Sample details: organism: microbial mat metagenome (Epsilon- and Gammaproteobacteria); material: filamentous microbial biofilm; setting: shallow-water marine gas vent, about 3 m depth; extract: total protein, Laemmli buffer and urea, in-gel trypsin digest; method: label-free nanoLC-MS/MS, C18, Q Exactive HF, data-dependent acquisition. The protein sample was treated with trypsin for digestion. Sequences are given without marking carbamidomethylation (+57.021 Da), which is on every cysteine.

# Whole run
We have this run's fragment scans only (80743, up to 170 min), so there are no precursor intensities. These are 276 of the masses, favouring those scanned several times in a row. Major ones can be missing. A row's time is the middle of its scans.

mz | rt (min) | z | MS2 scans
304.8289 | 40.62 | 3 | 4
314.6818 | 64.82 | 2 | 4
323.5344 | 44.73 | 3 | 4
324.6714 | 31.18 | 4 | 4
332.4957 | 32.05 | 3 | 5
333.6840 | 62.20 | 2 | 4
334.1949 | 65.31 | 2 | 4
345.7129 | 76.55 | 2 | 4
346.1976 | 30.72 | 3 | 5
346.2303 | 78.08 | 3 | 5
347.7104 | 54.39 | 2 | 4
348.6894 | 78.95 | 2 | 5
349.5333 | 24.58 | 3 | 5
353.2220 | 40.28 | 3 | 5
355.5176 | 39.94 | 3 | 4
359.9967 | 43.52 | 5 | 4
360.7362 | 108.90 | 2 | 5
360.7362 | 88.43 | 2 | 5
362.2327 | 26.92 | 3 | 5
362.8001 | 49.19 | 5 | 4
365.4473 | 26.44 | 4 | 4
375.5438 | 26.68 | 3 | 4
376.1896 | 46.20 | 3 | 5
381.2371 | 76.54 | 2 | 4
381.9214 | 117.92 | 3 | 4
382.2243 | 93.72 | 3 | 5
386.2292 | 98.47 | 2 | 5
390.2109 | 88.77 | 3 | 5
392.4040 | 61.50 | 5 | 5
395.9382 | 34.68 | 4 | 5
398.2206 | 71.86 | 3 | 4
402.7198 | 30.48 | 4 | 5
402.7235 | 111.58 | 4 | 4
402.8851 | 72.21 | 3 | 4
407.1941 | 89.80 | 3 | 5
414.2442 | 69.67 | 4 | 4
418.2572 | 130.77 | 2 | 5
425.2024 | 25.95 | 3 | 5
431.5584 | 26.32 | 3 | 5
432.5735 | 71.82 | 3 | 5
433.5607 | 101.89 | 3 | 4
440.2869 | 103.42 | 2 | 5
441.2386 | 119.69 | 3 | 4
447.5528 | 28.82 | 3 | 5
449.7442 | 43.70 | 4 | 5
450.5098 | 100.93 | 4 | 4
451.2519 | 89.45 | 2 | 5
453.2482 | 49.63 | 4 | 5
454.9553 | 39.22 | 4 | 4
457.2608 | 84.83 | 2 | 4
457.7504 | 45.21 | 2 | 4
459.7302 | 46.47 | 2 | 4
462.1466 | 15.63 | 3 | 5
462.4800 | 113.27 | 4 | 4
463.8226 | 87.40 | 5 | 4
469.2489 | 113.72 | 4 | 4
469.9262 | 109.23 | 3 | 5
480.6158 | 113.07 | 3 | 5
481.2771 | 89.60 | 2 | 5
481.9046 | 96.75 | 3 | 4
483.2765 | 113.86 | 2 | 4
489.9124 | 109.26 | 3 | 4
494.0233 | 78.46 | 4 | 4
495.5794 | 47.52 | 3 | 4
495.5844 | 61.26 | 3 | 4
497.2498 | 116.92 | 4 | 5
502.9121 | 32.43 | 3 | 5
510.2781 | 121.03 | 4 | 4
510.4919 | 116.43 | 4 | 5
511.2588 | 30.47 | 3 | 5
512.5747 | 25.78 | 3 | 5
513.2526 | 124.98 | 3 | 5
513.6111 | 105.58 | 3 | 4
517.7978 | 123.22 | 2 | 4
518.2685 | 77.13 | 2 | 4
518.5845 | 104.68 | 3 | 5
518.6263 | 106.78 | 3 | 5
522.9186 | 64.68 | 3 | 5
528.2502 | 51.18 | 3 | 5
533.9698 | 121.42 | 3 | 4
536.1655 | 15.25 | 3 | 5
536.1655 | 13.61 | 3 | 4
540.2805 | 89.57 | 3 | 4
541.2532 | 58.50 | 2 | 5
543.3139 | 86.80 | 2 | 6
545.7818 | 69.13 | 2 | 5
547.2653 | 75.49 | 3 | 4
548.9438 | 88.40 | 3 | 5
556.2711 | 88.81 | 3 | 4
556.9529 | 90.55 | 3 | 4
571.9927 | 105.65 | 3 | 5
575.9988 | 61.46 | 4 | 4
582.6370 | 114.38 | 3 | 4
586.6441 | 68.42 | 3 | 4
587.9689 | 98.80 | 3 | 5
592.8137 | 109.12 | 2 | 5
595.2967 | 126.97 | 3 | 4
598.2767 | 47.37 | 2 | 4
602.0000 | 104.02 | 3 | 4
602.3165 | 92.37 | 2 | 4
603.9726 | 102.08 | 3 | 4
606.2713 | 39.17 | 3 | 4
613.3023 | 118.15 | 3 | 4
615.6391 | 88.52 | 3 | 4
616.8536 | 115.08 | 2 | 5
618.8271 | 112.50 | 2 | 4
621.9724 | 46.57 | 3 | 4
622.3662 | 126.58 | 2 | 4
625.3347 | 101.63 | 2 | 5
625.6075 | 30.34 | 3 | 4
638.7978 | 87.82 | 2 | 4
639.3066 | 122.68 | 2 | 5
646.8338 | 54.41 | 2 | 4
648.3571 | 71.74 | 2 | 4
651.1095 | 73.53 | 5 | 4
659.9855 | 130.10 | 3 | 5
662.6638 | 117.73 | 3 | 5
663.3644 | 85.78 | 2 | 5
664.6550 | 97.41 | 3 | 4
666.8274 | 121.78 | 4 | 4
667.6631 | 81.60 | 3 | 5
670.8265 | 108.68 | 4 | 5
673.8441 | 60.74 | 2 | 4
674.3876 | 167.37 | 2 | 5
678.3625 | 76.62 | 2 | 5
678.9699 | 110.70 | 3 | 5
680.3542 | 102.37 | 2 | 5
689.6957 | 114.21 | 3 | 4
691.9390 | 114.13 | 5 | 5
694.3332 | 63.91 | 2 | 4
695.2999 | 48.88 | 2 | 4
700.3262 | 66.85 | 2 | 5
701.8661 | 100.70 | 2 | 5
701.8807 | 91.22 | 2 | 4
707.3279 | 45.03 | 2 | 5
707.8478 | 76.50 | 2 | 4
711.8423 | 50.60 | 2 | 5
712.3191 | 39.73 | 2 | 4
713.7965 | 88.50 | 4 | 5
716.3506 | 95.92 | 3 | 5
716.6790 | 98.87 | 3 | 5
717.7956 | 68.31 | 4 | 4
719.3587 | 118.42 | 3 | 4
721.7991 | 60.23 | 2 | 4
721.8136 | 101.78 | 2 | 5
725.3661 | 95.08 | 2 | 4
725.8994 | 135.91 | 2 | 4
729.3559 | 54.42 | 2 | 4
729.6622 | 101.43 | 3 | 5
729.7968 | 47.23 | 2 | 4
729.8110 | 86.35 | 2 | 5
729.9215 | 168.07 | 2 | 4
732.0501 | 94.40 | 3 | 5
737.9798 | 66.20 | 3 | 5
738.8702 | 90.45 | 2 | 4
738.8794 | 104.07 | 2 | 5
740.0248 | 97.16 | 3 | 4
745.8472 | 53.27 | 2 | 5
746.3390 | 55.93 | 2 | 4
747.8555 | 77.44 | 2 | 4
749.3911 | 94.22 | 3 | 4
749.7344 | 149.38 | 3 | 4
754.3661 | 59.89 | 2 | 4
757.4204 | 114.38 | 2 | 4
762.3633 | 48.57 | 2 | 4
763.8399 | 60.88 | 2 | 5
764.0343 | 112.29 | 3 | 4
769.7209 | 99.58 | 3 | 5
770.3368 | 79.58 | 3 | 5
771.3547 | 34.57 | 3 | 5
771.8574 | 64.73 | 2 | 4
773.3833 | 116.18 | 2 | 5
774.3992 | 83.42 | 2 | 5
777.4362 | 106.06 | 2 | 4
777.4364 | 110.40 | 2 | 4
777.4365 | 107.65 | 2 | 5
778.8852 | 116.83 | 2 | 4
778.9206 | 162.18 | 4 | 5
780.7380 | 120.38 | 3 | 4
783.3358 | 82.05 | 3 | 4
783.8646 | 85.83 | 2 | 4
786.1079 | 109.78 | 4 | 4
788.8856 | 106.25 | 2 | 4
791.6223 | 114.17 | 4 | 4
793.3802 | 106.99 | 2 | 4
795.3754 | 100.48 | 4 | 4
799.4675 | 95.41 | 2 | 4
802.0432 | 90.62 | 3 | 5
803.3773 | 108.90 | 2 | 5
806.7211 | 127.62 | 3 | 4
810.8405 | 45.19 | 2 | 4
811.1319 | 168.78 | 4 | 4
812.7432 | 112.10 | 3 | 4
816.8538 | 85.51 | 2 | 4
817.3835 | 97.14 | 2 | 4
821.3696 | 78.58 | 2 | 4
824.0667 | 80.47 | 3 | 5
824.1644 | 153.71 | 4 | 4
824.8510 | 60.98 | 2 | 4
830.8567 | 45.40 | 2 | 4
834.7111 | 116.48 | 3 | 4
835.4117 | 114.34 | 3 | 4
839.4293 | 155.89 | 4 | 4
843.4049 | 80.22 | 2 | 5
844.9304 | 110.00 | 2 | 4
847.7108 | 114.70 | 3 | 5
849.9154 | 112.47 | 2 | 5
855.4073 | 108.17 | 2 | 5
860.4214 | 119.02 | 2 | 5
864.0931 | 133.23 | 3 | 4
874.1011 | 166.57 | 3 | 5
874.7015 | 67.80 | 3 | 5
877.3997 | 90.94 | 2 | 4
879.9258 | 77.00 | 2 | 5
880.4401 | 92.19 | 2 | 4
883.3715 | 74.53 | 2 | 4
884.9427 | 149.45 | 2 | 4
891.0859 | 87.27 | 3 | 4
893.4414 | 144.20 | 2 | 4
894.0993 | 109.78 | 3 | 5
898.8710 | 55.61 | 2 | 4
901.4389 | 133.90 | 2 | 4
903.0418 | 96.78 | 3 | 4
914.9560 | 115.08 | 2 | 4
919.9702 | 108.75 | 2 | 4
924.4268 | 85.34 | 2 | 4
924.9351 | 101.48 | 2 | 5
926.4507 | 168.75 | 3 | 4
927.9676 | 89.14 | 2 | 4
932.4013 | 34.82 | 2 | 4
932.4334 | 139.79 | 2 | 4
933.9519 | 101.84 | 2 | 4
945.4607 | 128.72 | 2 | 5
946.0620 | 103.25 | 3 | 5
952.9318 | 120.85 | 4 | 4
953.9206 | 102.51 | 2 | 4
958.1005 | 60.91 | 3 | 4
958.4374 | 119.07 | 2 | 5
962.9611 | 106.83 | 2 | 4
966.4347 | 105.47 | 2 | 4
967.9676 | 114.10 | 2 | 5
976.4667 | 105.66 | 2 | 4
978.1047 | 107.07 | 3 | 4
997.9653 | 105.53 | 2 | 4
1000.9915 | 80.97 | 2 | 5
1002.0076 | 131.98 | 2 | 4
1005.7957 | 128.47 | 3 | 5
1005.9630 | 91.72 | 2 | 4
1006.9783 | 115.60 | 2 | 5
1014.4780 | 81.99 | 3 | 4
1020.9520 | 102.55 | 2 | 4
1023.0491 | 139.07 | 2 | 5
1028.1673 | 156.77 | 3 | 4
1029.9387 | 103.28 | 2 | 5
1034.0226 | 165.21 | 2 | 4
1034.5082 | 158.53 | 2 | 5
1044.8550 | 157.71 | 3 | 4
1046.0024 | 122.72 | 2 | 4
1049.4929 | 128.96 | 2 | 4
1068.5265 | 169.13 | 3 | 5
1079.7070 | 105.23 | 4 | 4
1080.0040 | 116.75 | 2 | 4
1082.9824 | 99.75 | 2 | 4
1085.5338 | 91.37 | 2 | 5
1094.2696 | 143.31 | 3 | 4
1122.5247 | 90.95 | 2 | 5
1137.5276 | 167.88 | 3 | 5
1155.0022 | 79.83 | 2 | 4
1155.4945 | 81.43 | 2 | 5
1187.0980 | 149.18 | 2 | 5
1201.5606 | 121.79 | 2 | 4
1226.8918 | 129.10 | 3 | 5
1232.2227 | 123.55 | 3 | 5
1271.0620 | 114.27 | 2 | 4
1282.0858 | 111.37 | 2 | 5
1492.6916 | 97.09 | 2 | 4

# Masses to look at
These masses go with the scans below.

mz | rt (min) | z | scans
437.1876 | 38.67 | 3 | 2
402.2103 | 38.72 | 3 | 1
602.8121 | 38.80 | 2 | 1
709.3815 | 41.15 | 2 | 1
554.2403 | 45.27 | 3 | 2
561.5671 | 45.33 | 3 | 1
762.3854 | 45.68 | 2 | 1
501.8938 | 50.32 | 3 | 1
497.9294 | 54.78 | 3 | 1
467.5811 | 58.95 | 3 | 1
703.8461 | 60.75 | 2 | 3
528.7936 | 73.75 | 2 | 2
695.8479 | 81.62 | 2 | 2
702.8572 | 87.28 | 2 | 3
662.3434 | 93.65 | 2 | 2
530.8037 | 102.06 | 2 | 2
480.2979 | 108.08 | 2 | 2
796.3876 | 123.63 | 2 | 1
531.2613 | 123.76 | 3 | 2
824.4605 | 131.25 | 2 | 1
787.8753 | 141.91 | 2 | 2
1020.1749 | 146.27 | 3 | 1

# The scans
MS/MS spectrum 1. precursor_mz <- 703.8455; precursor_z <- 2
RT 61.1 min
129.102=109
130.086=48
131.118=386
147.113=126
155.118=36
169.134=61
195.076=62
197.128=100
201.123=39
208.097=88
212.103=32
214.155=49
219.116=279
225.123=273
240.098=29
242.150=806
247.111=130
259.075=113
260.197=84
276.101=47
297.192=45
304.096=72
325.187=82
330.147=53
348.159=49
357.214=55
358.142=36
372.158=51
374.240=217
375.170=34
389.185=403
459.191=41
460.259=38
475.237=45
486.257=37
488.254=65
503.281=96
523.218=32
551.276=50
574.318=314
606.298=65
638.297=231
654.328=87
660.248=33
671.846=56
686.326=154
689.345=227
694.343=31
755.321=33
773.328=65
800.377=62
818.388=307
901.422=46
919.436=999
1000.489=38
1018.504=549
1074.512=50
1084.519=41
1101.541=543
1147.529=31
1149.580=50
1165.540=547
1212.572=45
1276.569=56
Explained peaks: -
Matches: none found

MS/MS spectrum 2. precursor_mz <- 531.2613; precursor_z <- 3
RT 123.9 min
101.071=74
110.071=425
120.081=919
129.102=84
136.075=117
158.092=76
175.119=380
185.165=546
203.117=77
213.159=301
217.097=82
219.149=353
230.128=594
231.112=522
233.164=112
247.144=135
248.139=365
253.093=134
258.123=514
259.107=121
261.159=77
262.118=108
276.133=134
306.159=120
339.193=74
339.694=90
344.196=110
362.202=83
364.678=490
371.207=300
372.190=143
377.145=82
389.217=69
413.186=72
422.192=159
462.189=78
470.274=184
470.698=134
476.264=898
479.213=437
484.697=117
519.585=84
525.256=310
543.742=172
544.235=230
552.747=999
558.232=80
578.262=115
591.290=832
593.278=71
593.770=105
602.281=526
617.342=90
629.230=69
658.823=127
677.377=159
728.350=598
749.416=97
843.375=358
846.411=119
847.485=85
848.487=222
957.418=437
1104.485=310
Explained peaks:
101.071	a1
110.071	imm H
120.081	imm F
158.092	y1-NH3
175.119	y1
185.165	internal-IV-CO
213.159	internal-IV
219.149	internal-VF-CO
233.164	internal-FI-CO
247.144	internal-VF
248.139	a2
253.093	internal-DH
258.123	b2-H2O
259.107	b2-NH3
261.159	internal-FI
262.118	internal-FN
276.133	b2
306.159	y2
364.678	y6++
371.207	b3-H2O
372.190	b3-NH3
377.145	internal-FND
389.217	b3
413.186	y7-H2O++
422.192	y7++
470.274	b4-H2O
470.698	y8-NH3++
476.264	y4
479.213	y8++
525.256	precursor-H2O+++
543.742	y9-H2O++
544.235	y9-NH3++
552.747	y9++
578.262	b10-H2O++
591.290	y5
593.278	y10-H2O++
593.770	y10-NH3++
602.281	y10++
617.342	b5-H2O
658.823	y11++
728.350	y6
843.375	y7
846.411	b7-H2O
957.418	y8
1104.485	y9
Matches:
* QFIVFNDHDGLMR (99%)

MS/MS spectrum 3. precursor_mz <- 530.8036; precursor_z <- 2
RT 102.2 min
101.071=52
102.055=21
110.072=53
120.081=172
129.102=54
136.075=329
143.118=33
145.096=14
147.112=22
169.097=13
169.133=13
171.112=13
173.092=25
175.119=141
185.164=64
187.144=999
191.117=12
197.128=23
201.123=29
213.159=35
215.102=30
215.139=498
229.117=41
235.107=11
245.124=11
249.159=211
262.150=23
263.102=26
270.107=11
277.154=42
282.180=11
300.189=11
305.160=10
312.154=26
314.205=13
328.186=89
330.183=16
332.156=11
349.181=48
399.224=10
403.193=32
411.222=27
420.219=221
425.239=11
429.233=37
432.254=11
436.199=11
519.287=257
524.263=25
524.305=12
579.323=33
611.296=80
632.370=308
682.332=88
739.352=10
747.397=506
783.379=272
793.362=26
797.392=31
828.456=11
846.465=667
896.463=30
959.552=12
Explained peaks:
143.118	internal-VA-CO
171.112	internal-VA
175.119	y1
185.164	internal-LV-CO
187.144	a2
197.128	b2-H2O
201.123	internal-DL-CO
213.159	internal-LV
215.102	internal-VD
215.139	b2
229.117	internal-DL
245.124	y2-NH3
262.150	y2
314.205	b3
328.186	internal-LVD
332.156	y3-NH3
349.181	y3
399.224	internal-DLVA
403.193	y4-NH3
411.222	b4-H2O
420.219	y4
429.233	b4
519.287	y5
524.305	b5-H2O
632.370	y6
747.397	y7
828.456	y8-H2O
846.465	y8
959.552	y9
Matches:
* TLVDLVASSR (99%)

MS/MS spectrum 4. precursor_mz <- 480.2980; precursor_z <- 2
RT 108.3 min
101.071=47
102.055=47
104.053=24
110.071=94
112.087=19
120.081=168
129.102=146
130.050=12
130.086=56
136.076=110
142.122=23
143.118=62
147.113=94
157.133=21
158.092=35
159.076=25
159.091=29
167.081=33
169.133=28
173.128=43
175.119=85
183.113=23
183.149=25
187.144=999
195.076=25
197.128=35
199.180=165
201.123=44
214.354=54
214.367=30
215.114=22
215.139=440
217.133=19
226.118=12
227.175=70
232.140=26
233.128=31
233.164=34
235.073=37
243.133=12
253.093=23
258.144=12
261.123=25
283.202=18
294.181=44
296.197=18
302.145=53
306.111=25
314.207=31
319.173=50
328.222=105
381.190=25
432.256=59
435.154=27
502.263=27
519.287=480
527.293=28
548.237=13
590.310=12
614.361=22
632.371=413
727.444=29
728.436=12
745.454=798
Explained peaks:
112.087	imm R-NH3
158.092	y1-NH3
173.128	internal-IS-CO
175.119	y1
183.113	internal-IS-H2O
187.144	a2
197.128	b2-H2O
199.180	internal-IL-CO
201.123	internal-IS
215.114	y2-NH3
215.139	b2
227.175	internal-IL
232.140	y2
258.144	internal-LSG
296.197	internal-LIS-H2O
302.145	y3-NH3
314.207	internal-LIS
319.173	y3
328.222	b3
432.256	y4
502.263	y5-NH3
519.287	y5
614.361	y6-H2O
632.371	y6
727.444	y7-H2O
745.454	y7
Matches:
* TILISLSGR (75%)
* TIIISLSGR (25%)

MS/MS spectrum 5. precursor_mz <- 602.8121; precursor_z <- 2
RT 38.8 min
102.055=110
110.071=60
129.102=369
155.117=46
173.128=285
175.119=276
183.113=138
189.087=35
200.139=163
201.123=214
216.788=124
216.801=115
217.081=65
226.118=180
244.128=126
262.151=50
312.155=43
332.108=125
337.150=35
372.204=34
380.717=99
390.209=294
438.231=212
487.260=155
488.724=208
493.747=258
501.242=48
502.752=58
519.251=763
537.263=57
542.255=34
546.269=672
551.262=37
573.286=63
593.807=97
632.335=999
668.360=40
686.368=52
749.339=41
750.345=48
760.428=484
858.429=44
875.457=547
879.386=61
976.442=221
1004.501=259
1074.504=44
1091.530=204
Explained peaks:
102.055	imm E
173.128	a2
175.119	y1
183.113	b2-H2O
189.087	internal-SE-CO
201.123	b2
217.081	internal-SE
244.128	internal-DK
262.151	y2
312.155	b3-H2O
332.108	internal-SED
380.717	y6++
390.209	y3
438.231	y7++
493.747	y8-H2O++
501.242	y4-H2O
502.752	y8++
519.251	y4
537.263	y9-H2O++
546.269	y9++
573.286	b5
593.807	precursor-H2O++
632.335	y5
668.360	b6-H2O
686.368	b6
760.428	y6
858.429	y7-NH3
875.457	y7
1004.501	y8
1074.504	y9-NH3
1091.530	y9
Matches:
* LSEDKLEQSR (99%)

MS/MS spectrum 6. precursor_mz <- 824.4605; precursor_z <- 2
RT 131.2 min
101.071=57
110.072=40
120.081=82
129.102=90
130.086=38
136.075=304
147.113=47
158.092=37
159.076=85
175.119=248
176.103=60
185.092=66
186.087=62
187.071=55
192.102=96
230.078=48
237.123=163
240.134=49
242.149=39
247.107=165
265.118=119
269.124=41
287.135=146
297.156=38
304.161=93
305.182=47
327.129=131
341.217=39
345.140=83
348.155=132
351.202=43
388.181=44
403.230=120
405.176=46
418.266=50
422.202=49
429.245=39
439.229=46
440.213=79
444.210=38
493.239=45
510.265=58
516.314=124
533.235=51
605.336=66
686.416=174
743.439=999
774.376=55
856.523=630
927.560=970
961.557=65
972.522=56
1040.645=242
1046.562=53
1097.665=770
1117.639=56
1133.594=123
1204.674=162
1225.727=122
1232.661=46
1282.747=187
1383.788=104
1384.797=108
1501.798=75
Explained peaks:
101.071	imm Q
136.075	imm Y
158.092	y1-NH3
159.076	internal-TG
175.119	y1
186.087	internal-GQ
237.123	a2
242.149	internal-GLA
247.107	b2-H2O
265.118	b2
287.135	y2-NH3
304.161	y2
341.217	internal-IGGI
348.155	b3-H2O
388.181	internal-TTGQ
403.230	y3
405.176	b4-H2O
516.314	y4
533.235	b5-H2O
686.416	y6
743.439	y7
774.376	b8-H2O
856.523	y8
927.560	y9
1040.645	y10
1097.665	y11
1225.727	y12
1282.747	y13
1383.788	y14
1384.797	y14 M+1
Matches:
* YTTGQGLAIGGIIVER (99%)

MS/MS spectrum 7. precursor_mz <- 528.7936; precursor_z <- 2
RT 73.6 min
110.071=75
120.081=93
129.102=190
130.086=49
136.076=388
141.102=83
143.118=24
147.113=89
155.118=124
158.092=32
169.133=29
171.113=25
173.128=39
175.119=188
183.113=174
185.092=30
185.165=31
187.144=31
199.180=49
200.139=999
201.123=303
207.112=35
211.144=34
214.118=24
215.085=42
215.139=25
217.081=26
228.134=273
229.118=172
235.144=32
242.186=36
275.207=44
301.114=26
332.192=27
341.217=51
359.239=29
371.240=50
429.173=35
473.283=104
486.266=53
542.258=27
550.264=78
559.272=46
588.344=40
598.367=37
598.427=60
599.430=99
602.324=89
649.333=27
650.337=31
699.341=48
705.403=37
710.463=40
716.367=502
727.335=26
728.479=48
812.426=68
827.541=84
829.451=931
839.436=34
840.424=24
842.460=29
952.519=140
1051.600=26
Explained peaks:
158.092	y1-NH3
175.119	y1
200.139	a2
228.134	b2
341.217	b3
359.239	y3
429.173	internal-NENA
473.283	y4
602.324	y5
699.341	y6-NH3
716.367	y6
812.426	y7-NH3
829.451	y7
Matches:
* NILNENAIR (99%)

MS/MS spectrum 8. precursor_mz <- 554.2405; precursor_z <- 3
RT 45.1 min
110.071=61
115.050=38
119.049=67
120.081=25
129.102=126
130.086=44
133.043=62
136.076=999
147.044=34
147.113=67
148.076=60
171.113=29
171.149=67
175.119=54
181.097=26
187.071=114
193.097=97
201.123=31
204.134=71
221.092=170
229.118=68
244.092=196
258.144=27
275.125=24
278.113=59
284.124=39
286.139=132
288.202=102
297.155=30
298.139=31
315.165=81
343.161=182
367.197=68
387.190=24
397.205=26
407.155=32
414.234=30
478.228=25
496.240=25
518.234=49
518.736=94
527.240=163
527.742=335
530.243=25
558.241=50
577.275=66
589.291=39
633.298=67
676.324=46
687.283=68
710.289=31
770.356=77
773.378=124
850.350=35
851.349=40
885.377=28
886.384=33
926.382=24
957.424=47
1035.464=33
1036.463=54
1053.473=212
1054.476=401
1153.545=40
Explained peaks:
133.043	imm C(cam)
171.113	a2
175.119	y1
181.097	b2-H2O
288.202	y2
387.190	y7++
589.291	y5
676.324	y6
710.289	b7-H2O
773.378	y7
Matches:
* TPPCQGSCPSGEDIR (90%)
Likely interfering peptide: YGGEVVPADHHEYGK, charge 3, m/z 553.26; its peaks: y1 147.113, y2 204.134, b2 221.092, b3 278.113, y3 367.197, b4 407.155, y4 496.240, y5 633.298, y6 770.356, y7 885.377, y9 1053.473

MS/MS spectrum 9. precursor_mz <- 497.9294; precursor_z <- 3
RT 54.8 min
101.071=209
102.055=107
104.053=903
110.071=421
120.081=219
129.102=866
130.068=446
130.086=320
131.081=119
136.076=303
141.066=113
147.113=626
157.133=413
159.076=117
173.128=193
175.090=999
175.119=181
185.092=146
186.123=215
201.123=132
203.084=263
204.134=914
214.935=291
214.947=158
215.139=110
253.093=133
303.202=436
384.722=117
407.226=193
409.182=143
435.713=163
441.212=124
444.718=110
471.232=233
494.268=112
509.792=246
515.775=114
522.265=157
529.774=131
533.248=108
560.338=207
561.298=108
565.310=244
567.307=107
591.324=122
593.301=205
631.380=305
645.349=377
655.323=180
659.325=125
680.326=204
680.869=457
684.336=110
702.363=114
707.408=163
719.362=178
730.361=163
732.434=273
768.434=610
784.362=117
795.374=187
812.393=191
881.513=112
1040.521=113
Explained peaks:
104.053	imm M
110.071	imm H
129.102	y1-H2O
130.086	y1-NH3
131.081	internal-GT-CO
141.066	internal-GT-H2O
147.113	y1
159.076	internal-GT
173.128	internal-TV-CO
175.090	a2
186.123	y2-H2O
201.123	internal-TV
203.084	b2
204.134	y2
253.093	internal-DH
303.202	y3
384.722	y8++
409.182	internal-GVDH
509.792	y10++
560.338	y6
567.307	y11++
631.380	y7
645.349	y13++
680.869	y14++
768.434	y8
881.513	y9
Matches:
* MAGVDHIHAGTVVGK (99%)

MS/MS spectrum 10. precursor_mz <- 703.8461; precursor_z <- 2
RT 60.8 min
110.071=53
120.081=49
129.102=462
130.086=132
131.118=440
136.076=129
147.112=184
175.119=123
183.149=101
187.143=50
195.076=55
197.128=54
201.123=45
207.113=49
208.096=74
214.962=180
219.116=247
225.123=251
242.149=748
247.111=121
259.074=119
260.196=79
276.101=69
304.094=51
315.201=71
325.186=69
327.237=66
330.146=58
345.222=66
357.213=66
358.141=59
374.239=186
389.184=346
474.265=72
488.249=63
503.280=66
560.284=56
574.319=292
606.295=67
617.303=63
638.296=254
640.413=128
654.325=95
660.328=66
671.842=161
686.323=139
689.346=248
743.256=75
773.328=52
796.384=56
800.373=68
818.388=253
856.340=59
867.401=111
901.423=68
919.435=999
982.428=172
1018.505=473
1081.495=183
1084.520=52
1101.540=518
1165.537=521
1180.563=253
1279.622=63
Explained peaks: -
Matches: unassigned

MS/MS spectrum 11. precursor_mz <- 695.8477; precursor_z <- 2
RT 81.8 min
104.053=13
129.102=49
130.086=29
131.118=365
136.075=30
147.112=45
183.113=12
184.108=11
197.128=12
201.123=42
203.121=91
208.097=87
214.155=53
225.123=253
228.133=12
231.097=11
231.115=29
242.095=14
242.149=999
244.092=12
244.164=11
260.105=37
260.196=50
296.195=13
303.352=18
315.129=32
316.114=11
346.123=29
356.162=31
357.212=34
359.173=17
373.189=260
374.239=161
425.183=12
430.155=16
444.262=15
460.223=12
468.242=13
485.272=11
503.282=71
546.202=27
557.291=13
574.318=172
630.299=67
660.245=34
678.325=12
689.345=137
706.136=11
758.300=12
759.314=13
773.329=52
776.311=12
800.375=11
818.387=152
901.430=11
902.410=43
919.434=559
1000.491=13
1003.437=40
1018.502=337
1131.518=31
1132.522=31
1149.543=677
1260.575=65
Explained peaks: -
Matches: unidentified

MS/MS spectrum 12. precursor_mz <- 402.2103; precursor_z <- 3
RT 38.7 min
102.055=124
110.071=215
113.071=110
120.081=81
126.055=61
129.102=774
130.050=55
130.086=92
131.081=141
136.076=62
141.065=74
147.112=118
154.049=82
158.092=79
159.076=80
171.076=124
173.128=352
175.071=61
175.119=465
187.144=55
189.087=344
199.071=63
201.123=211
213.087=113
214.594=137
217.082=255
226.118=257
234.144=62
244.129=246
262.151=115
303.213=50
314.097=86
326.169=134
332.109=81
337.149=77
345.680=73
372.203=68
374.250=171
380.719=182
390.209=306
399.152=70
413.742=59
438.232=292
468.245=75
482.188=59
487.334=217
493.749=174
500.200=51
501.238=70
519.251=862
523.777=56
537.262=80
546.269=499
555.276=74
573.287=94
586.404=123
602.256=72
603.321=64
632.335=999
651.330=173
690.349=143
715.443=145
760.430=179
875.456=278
Same neutral mass as scan 5, in a different charge state and at about the same time. The peaks in common include that scan's y3, y4, y5, y6, y6++, y7, y7++ and y9++.
Explained peaks:
102.055	imm E
158.092	y1-NH3
173.128	a2
175.119	y1
189.087	internal-SE-CO
199.071	internal-SE-H2O
201.123	b2
217.082	internal-SE
244.129	internal-DK
262.151	y2
314.097	internal-SED-H2O
332.109	internal-SED
372.203	y3-H2O
380.719	y6++
390.209	y3
438.232	y7++
493.749	y8-H2O++
501.238	y4-H2O
519.251	y4
537.262	y9-H2O++
546.269	y9++
555.276	b5-H2O
573.287	b5
632.335	y5
760.430	y6
875.456	y7
Matches:
* LSEDKLEQSR (99%)

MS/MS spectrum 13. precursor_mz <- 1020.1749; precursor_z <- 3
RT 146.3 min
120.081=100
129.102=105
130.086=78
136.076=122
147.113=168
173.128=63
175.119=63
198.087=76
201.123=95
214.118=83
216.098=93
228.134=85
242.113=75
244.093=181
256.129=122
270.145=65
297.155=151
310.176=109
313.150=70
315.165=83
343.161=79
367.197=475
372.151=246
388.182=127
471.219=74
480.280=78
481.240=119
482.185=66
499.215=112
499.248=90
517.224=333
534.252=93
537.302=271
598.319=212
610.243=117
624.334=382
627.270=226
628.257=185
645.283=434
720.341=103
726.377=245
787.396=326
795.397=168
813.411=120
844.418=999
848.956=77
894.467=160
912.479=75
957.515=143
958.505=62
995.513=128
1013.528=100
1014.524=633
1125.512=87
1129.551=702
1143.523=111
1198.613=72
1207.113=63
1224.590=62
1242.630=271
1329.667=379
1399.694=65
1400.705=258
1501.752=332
Explained peaks:
129.102	y1-H2O
130.086	y1-NH3
136.076	imm Y
147.113	y1
173.128	internal-SL-CO
198.087	internal-QS-H2O
201.123	internal-SL
214.118	internal-VN
216.098	internal-QS
228.134	internal-VQ
242.113	internal-PGS
244.093	internal-NE
256.129	b3-H2O
297.155	internal-VQS-H2O
310.176	y2
313.150	internal-PGSA
315.165	internal-VQS
343.161	internal-VNE
367.197	y3
372.151	internal-NEQ
388.182	b4
471.219	internal-VNEQ
480.280	y4
499.215	b5-H2O
499.248	y10-NH3++
517.224	b5
537.302	y5
624.334	y6
627.270	b6-H2O
628.257	b6-NH3
645.283	b6
787.396	y7
844.418	y8
1014.524	y10
1125.512	b12-H2O
1143.523	b12
1198.613	y25-H2O++
1224.590	b13-H2O
Matches:
* SSVNEQPGSASVVQSVSSSLNGIGYSGIGYK (90%)

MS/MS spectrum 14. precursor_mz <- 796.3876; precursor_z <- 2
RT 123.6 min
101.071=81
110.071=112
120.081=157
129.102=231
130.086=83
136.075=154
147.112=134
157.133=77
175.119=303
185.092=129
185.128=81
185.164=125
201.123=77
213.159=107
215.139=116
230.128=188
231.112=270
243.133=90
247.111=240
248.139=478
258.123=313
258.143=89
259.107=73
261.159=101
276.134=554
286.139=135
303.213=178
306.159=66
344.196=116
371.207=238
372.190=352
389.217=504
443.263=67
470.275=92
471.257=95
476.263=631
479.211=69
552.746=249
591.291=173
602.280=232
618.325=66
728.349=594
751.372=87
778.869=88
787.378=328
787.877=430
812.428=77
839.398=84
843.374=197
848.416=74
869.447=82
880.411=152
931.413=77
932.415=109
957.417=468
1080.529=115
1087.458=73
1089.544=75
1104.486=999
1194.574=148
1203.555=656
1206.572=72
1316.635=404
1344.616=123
Same neutral mass as scan 2, at another charge and at about the same time. Shared peaks include that scan's y5, y6, y7, y8, y8++, y9, y9++ and y10++.
Explained peaks:
101.071	a1
110.071	imm H
120.081	imm F
175.119	y1
185.164	internal-IV-CO
213.159	internal-IV
248.139	a2
258.123	b2-H2O
259.107	b2-NH3
261.159	internal-FI
276.134	b2
286.139	internal-DGL
306.159	y2
371.207	b3-H2O
372.190	b3-NH3
389.217	b3
470.275	b4-H2O
471.257	b4-NH3
476.263	y4
479.211	y8++
552.746	y9++
591.291	y5
602.280	y10++
618.325	b5-NH3
728.349	y6
787.378	precursor-H2O++
787.877	precursor-NH3++
843.374	y7
957.417	y8
1087.458	y9-NH3
1104.486	y9
1203.555	y10
1316.635	y11
Matches:
* QFIVFNDHDGLMR (99%)

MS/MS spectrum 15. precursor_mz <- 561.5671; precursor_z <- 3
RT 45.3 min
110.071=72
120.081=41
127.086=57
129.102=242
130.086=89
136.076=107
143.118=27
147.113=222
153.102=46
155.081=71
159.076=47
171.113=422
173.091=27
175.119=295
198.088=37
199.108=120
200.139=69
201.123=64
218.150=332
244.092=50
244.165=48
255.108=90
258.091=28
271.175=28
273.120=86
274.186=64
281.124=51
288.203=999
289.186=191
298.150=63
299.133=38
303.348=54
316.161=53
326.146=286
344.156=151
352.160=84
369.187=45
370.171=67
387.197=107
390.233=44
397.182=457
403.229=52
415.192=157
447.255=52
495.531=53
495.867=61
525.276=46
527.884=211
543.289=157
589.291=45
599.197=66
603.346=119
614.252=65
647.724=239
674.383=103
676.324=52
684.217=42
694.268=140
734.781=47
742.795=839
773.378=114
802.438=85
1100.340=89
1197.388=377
Explained peaks: -
Matches: no peptide assigned

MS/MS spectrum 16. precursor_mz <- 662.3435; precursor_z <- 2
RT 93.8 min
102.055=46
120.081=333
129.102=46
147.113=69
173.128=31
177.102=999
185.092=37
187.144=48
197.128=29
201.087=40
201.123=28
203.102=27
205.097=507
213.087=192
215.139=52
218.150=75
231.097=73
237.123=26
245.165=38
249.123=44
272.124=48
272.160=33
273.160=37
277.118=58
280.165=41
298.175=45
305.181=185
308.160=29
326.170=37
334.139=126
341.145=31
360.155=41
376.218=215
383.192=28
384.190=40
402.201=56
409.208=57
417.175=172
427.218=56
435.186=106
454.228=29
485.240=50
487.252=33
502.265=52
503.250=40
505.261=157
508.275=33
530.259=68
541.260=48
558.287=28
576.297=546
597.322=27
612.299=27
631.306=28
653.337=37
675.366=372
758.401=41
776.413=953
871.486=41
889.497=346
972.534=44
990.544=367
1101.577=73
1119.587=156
Explained peaks:
102.055	imm E
120.081	imm F
129.102	y1-H2O
147.113	y1
177.102	a2
187.144	internal-TL-CO
197.128	internal-TL-H2O
201.087	internal-AE
201.123	y2-NH3
203.102	internal-ET-CO
205.097	b2
213.087	internal-ET-H2O
215.139	internal-TL
218.150	y2
231.097	internal-ET
249.123	internal-FE-CO
272.124	internal-AEA
272.160	internal-TVA
277.118	internal-FE
305.181	y3
334.139	b3
376.218	y4
417.175	b4-H2O
435.186	b4
487.252	y5-H2O
505.261	y5
530.259	b5-H2O
558.287	y6-H2O
576.297	y6
631.306	b6-H2O
653.337	precursor-H2O++
675.366	y7
758.401	y8-H2O
776.413	y8
871.486	y9-H2O
889.497	y9
972.534	y10-H2O
990.544	y10
1101.577	y11-H2O
1119.587	y11
Matches:
* GFETLTVAEASAK (99%)

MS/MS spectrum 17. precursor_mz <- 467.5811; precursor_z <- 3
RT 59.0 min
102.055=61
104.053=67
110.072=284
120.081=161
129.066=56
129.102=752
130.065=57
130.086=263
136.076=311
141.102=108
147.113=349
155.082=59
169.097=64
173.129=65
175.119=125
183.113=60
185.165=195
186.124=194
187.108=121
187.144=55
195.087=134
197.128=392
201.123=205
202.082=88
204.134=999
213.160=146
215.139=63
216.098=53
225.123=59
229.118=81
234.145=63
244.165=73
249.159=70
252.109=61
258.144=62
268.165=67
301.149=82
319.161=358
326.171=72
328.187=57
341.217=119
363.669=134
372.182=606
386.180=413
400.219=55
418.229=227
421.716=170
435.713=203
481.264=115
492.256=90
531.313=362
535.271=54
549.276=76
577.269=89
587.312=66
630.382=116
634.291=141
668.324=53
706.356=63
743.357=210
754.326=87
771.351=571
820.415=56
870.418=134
Explained peaks:
110.072	imm H
129.102	y1-H2O
130.086	y1-NH3
147.113	y1
185.165	internal-VL-CO
186.124	y2-H2O
187.108	y2-NH3
187.144	internal-LT-CO
195.087	internal-HG
197.128	a2
204.134	y2
213.160	internal-VL
215.139	internal-LT
216.098	internal-TN
225.123	b2
252.109	internal-NH
301.149	y3-H2O
319.161	y3
326.171	b3
328.187	internal-LVD
386.180	b7++
400.219	y4-H2O
418.229	y4
435.713	b8++
481.264	y9++
492.256	b9++
531.313	y5
549.276	a5
577.269	b5
630.382	y6
634.291	b6
743.357	a7
754.326	b7-NH3
771.351	b7
870.418	b8
Matches:
* (-17.03)-QLTNHGHVLVDGK (99%)

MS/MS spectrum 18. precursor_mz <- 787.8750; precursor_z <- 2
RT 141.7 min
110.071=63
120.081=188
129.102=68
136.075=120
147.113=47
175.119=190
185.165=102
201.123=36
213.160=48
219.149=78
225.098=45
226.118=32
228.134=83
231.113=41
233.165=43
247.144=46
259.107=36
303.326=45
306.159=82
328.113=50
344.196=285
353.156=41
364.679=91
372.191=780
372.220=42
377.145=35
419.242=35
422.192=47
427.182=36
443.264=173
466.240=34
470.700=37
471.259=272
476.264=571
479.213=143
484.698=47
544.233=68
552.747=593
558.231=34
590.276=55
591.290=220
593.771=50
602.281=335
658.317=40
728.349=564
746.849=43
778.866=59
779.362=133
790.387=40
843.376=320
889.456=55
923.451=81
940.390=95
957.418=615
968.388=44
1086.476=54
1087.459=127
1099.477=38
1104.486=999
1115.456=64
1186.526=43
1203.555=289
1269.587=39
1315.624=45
Compared with scan 14, the neutral mass is about 17.03 Da lighter. The peaks in common include that scan's y6, y7, y8, y8++, y9, y9++, y10 and y10++. Shifted by that mass: scan 14's b2 to 259.107, b3 to 372.191.
Explained peaks:
110.071	imm H
120.081	imm F
175.119	y1
185.165	internal-IV-CO
213.160	internal-IV
219.149	internal-VF-CO
231.113	a2
247.144	internal-VF
259.107	b2
306.159	y2
344.196	a3
364.679	y6++
372.191	b3
377.145	internal-FND
419.242	y3
422.192	y7++
443.264	a4
470.700	y8-NH3++
471.259	b4
476.264	y4
479.213	y8++
544.233	y9-NH3++
552.747	y9++
591.290	y5
593.771	y10-NH3++
602.281	y10++
728.349	y6
778.866	precursor-H2O++
779.362	precursor-NH3++
843.376	y7
940.390	y8-NH3
957.418	y8
1086.476	y9-H2O
1087.459	y9-NH3
1099.477	b9
1104.486	y9
1186.526	y10-NH3
1203.555	y10
1269.587	b11
Matches:
* (-17.03)-QFIVFNDHDGLMR (99%)

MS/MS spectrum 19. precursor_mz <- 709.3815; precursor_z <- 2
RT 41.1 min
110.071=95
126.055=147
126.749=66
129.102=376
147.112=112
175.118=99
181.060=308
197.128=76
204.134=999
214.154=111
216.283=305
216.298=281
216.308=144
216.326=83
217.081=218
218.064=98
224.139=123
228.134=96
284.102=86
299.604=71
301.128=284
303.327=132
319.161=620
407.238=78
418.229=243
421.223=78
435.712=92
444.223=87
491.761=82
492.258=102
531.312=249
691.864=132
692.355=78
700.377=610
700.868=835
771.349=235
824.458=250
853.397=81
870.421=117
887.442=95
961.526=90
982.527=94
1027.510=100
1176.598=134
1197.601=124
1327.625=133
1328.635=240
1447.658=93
Compared with scan 17, this peptide measures about 17.03 Da heavier. Recurring here: that scan's y1, y2, y3, y4 and y5. Shifted by that mass, divided by the ion's charge: scan 17's b8 to 887.442, b8++ to 444.223.
Explained peaks:
110.071	imm H
129.102	y1-H2O
147.112	y1
204.134	y2
214.154	a2
224.139	b2-H2O
319.161	y3
407.238	internal-GHVL
418.229	y4
435.712	b8-NH3++
444.223	b8++
491.761	b9-H2O++
492.258	b9-NH3++
531.312	y5
700.377	precursor-H2O++
700.868	precursor-NH3++
771.349	b7-NH3
824.458	y8
870.421	b8-NH3
887.442	b8
961.526	y9
982.527	b9-H2O
1176.598	y11
1197.601	b11-NH3
Matches:
* QLTNHGHVLVDGK (99%)

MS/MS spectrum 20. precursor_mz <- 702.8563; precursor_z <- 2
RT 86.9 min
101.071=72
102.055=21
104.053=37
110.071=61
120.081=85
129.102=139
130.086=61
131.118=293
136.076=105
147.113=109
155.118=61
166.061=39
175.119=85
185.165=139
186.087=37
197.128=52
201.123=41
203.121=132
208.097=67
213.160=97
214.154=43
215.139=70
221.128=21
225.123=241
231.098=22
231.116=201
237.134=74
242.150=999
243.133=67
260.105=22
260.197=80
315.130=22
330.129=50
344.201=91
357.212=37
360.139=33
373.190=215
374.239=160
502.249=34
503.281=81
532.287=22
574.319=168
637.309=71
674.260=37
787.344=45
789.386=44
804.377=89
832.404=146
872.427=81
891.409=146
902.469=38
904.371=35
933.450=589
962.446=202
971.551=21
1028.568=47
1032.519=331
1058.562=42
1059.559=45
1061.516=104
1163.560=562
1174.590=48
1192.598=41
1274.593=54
Explained peaks: -
Matches: unassigned

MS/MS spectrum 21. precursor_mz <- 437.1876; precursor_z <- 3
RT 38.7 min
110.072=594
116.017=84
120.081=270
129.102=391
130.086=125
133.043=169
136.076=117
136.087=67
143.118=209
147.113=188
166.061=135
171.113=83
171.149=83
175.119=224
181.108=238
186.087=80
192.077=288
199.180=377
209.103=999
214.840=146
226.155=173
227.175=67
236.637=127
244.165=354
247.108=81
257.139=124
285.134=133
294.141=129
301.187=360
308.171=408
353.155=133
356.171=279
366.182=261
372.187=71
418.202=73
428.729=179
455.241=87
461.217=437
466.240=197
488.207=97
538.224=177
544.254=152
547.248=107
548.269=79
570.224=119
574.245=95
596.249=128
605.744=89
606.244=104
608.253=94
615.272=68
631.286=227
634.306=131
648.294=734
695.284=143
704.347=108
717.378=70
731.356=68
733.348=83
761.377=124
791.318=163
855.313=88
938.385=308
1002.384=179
Explained peaks:
110.072	imm H
120.081	imm F
129.102	y1-H2O
130.086	y1-NH3
133.043	imm C(cam)
143.118	a2
147.113	y1
171.113	b2
226.155	y2-H2O
244.165	y2
301.187	y3
308.171	b3
356.171	internal-AHF
455.241	b4
461.217	y4
538.224	y9-CH4SO++
544.254	y5-CH4SO
570.224	y9++
605.744	y10++
606.244	y10++ M+1
608.253	y5
615.272	b5
631.286	y6-CH4SO
695.284	y6
791.318	y7-CH4SO
855.313	y7
938.385	y8-CH4SO
1002.384	y8
Matches:
* VAHFCSM(+15.99)CGPK (99%)

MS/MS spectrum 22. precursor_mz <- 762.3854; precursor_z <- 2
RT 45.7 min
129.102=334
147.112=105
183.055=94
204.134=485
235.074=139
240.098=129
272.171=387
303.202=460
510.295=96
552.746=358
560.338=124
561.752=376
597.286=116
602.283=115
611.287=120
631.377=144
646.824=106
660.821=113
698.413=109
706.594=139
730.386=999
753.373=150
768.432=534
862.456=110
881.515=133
Explained peaks:
129.102	y1-H2O
147.112	y1
204.134	y2
235.074	b2
303.202	y3
552.746	b11-H2O++
560.338	y6
561.752	b11++
602.283	b12-H2O++
611.287	b12++
631.377	y7
660.821	b13++
730.386	precursor-CH4SO++
753.373	precursor-H2O++
768.432	y8
881.515	y9
Matches:
* M(+15.99)SGVDHIHAGTVVGK (85%)
* M(+31.99)AGVDHIHAGTVVGK (5%)

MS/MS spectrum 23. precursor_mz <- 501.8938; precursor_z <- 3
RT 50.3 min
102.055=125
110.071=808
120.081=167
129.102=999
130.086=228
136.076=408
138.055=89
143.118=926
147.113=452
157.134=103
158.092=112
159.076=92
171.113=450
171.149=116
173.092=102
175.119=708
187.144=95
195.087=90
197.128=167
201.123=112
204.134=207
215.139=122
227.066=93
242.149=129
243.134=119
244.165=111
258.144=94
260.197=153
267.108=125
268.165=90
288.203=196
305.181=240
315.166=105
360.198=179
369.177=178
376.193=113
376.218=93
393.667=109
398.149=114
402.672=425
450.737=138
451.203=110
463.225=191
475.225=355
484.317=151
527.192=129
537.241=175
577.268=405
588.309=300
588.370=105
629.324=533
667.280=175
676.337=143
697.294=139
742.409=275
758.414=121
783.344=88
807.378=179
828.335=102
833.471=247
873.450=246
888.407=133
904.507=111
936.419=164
Explained peaks:
102.055	imm E
110.071	imm H
143.118	a2
158.092	y1-NH3
171.113	b2
175.119	y1
376.193	y3
398.149	internal-MEH
463.225	y4
527.192	internal-MEHE
537.241	y9++
577.268	y5
667.280	y11++
676.337	y6
697.294	b6
807.378	y7
828.335	b7
936.419	y8
Matches:
* GIMEHEMVNSSNR (99%)
Likely interfering peptide: VASSAVLASAK, charge 2, m/z 502.29; its peaks: y1 147.113, b3 258.144, y3 305.181, y4 376.218, y6 588.370, y9 833.471, y10 904.507

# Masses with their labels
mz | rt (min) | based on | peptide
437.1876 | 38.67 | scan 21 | VAHFCSM(+15.99)CGPK
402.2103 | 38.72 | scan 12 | LSEDKLEQSR
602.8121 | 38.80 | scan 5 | LSEDKLEQSR
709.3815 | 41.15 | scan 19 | QLTNHGHVLVDGK
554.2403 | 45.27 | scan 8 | TPPCQGSCPSGEDIR
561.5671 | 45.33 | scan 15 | unassigned
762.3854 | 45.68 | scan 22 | M(+15.99)SGVDHIHAGTVVGK
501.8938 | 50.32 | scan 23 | GIMEHEMVNSSNR
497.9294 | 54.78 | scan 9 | MAGVDHIHAGTVVGK
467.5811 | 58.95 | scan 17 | (-17.03)-QLTNHGHVLVDGK
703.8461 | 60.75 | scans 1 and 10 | unassigned
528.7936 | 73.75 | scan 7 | NILNENAIR
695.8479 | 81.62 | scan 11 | unassigned
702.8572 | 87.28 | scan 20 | unassigned
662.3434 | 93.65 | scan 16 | GFETLTVAEASAK
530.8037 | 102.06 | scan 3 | TLVDLVASSR
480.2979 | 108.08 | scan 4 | TILISLSGR (I or L uncertain)
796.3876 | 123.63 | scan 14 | QFIVFNDHDGLMR
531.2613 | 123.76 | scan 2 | QFIVFNDHDGLMR
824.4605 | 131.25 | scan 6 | YTTGQGLAIGGIIVER
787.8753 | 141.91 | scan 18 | (-17.03)-QFIVFNDHDGLMR
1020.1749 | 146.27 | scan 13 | SSVNEQPGSASVVQSVSSSLNGIGYSGIGYK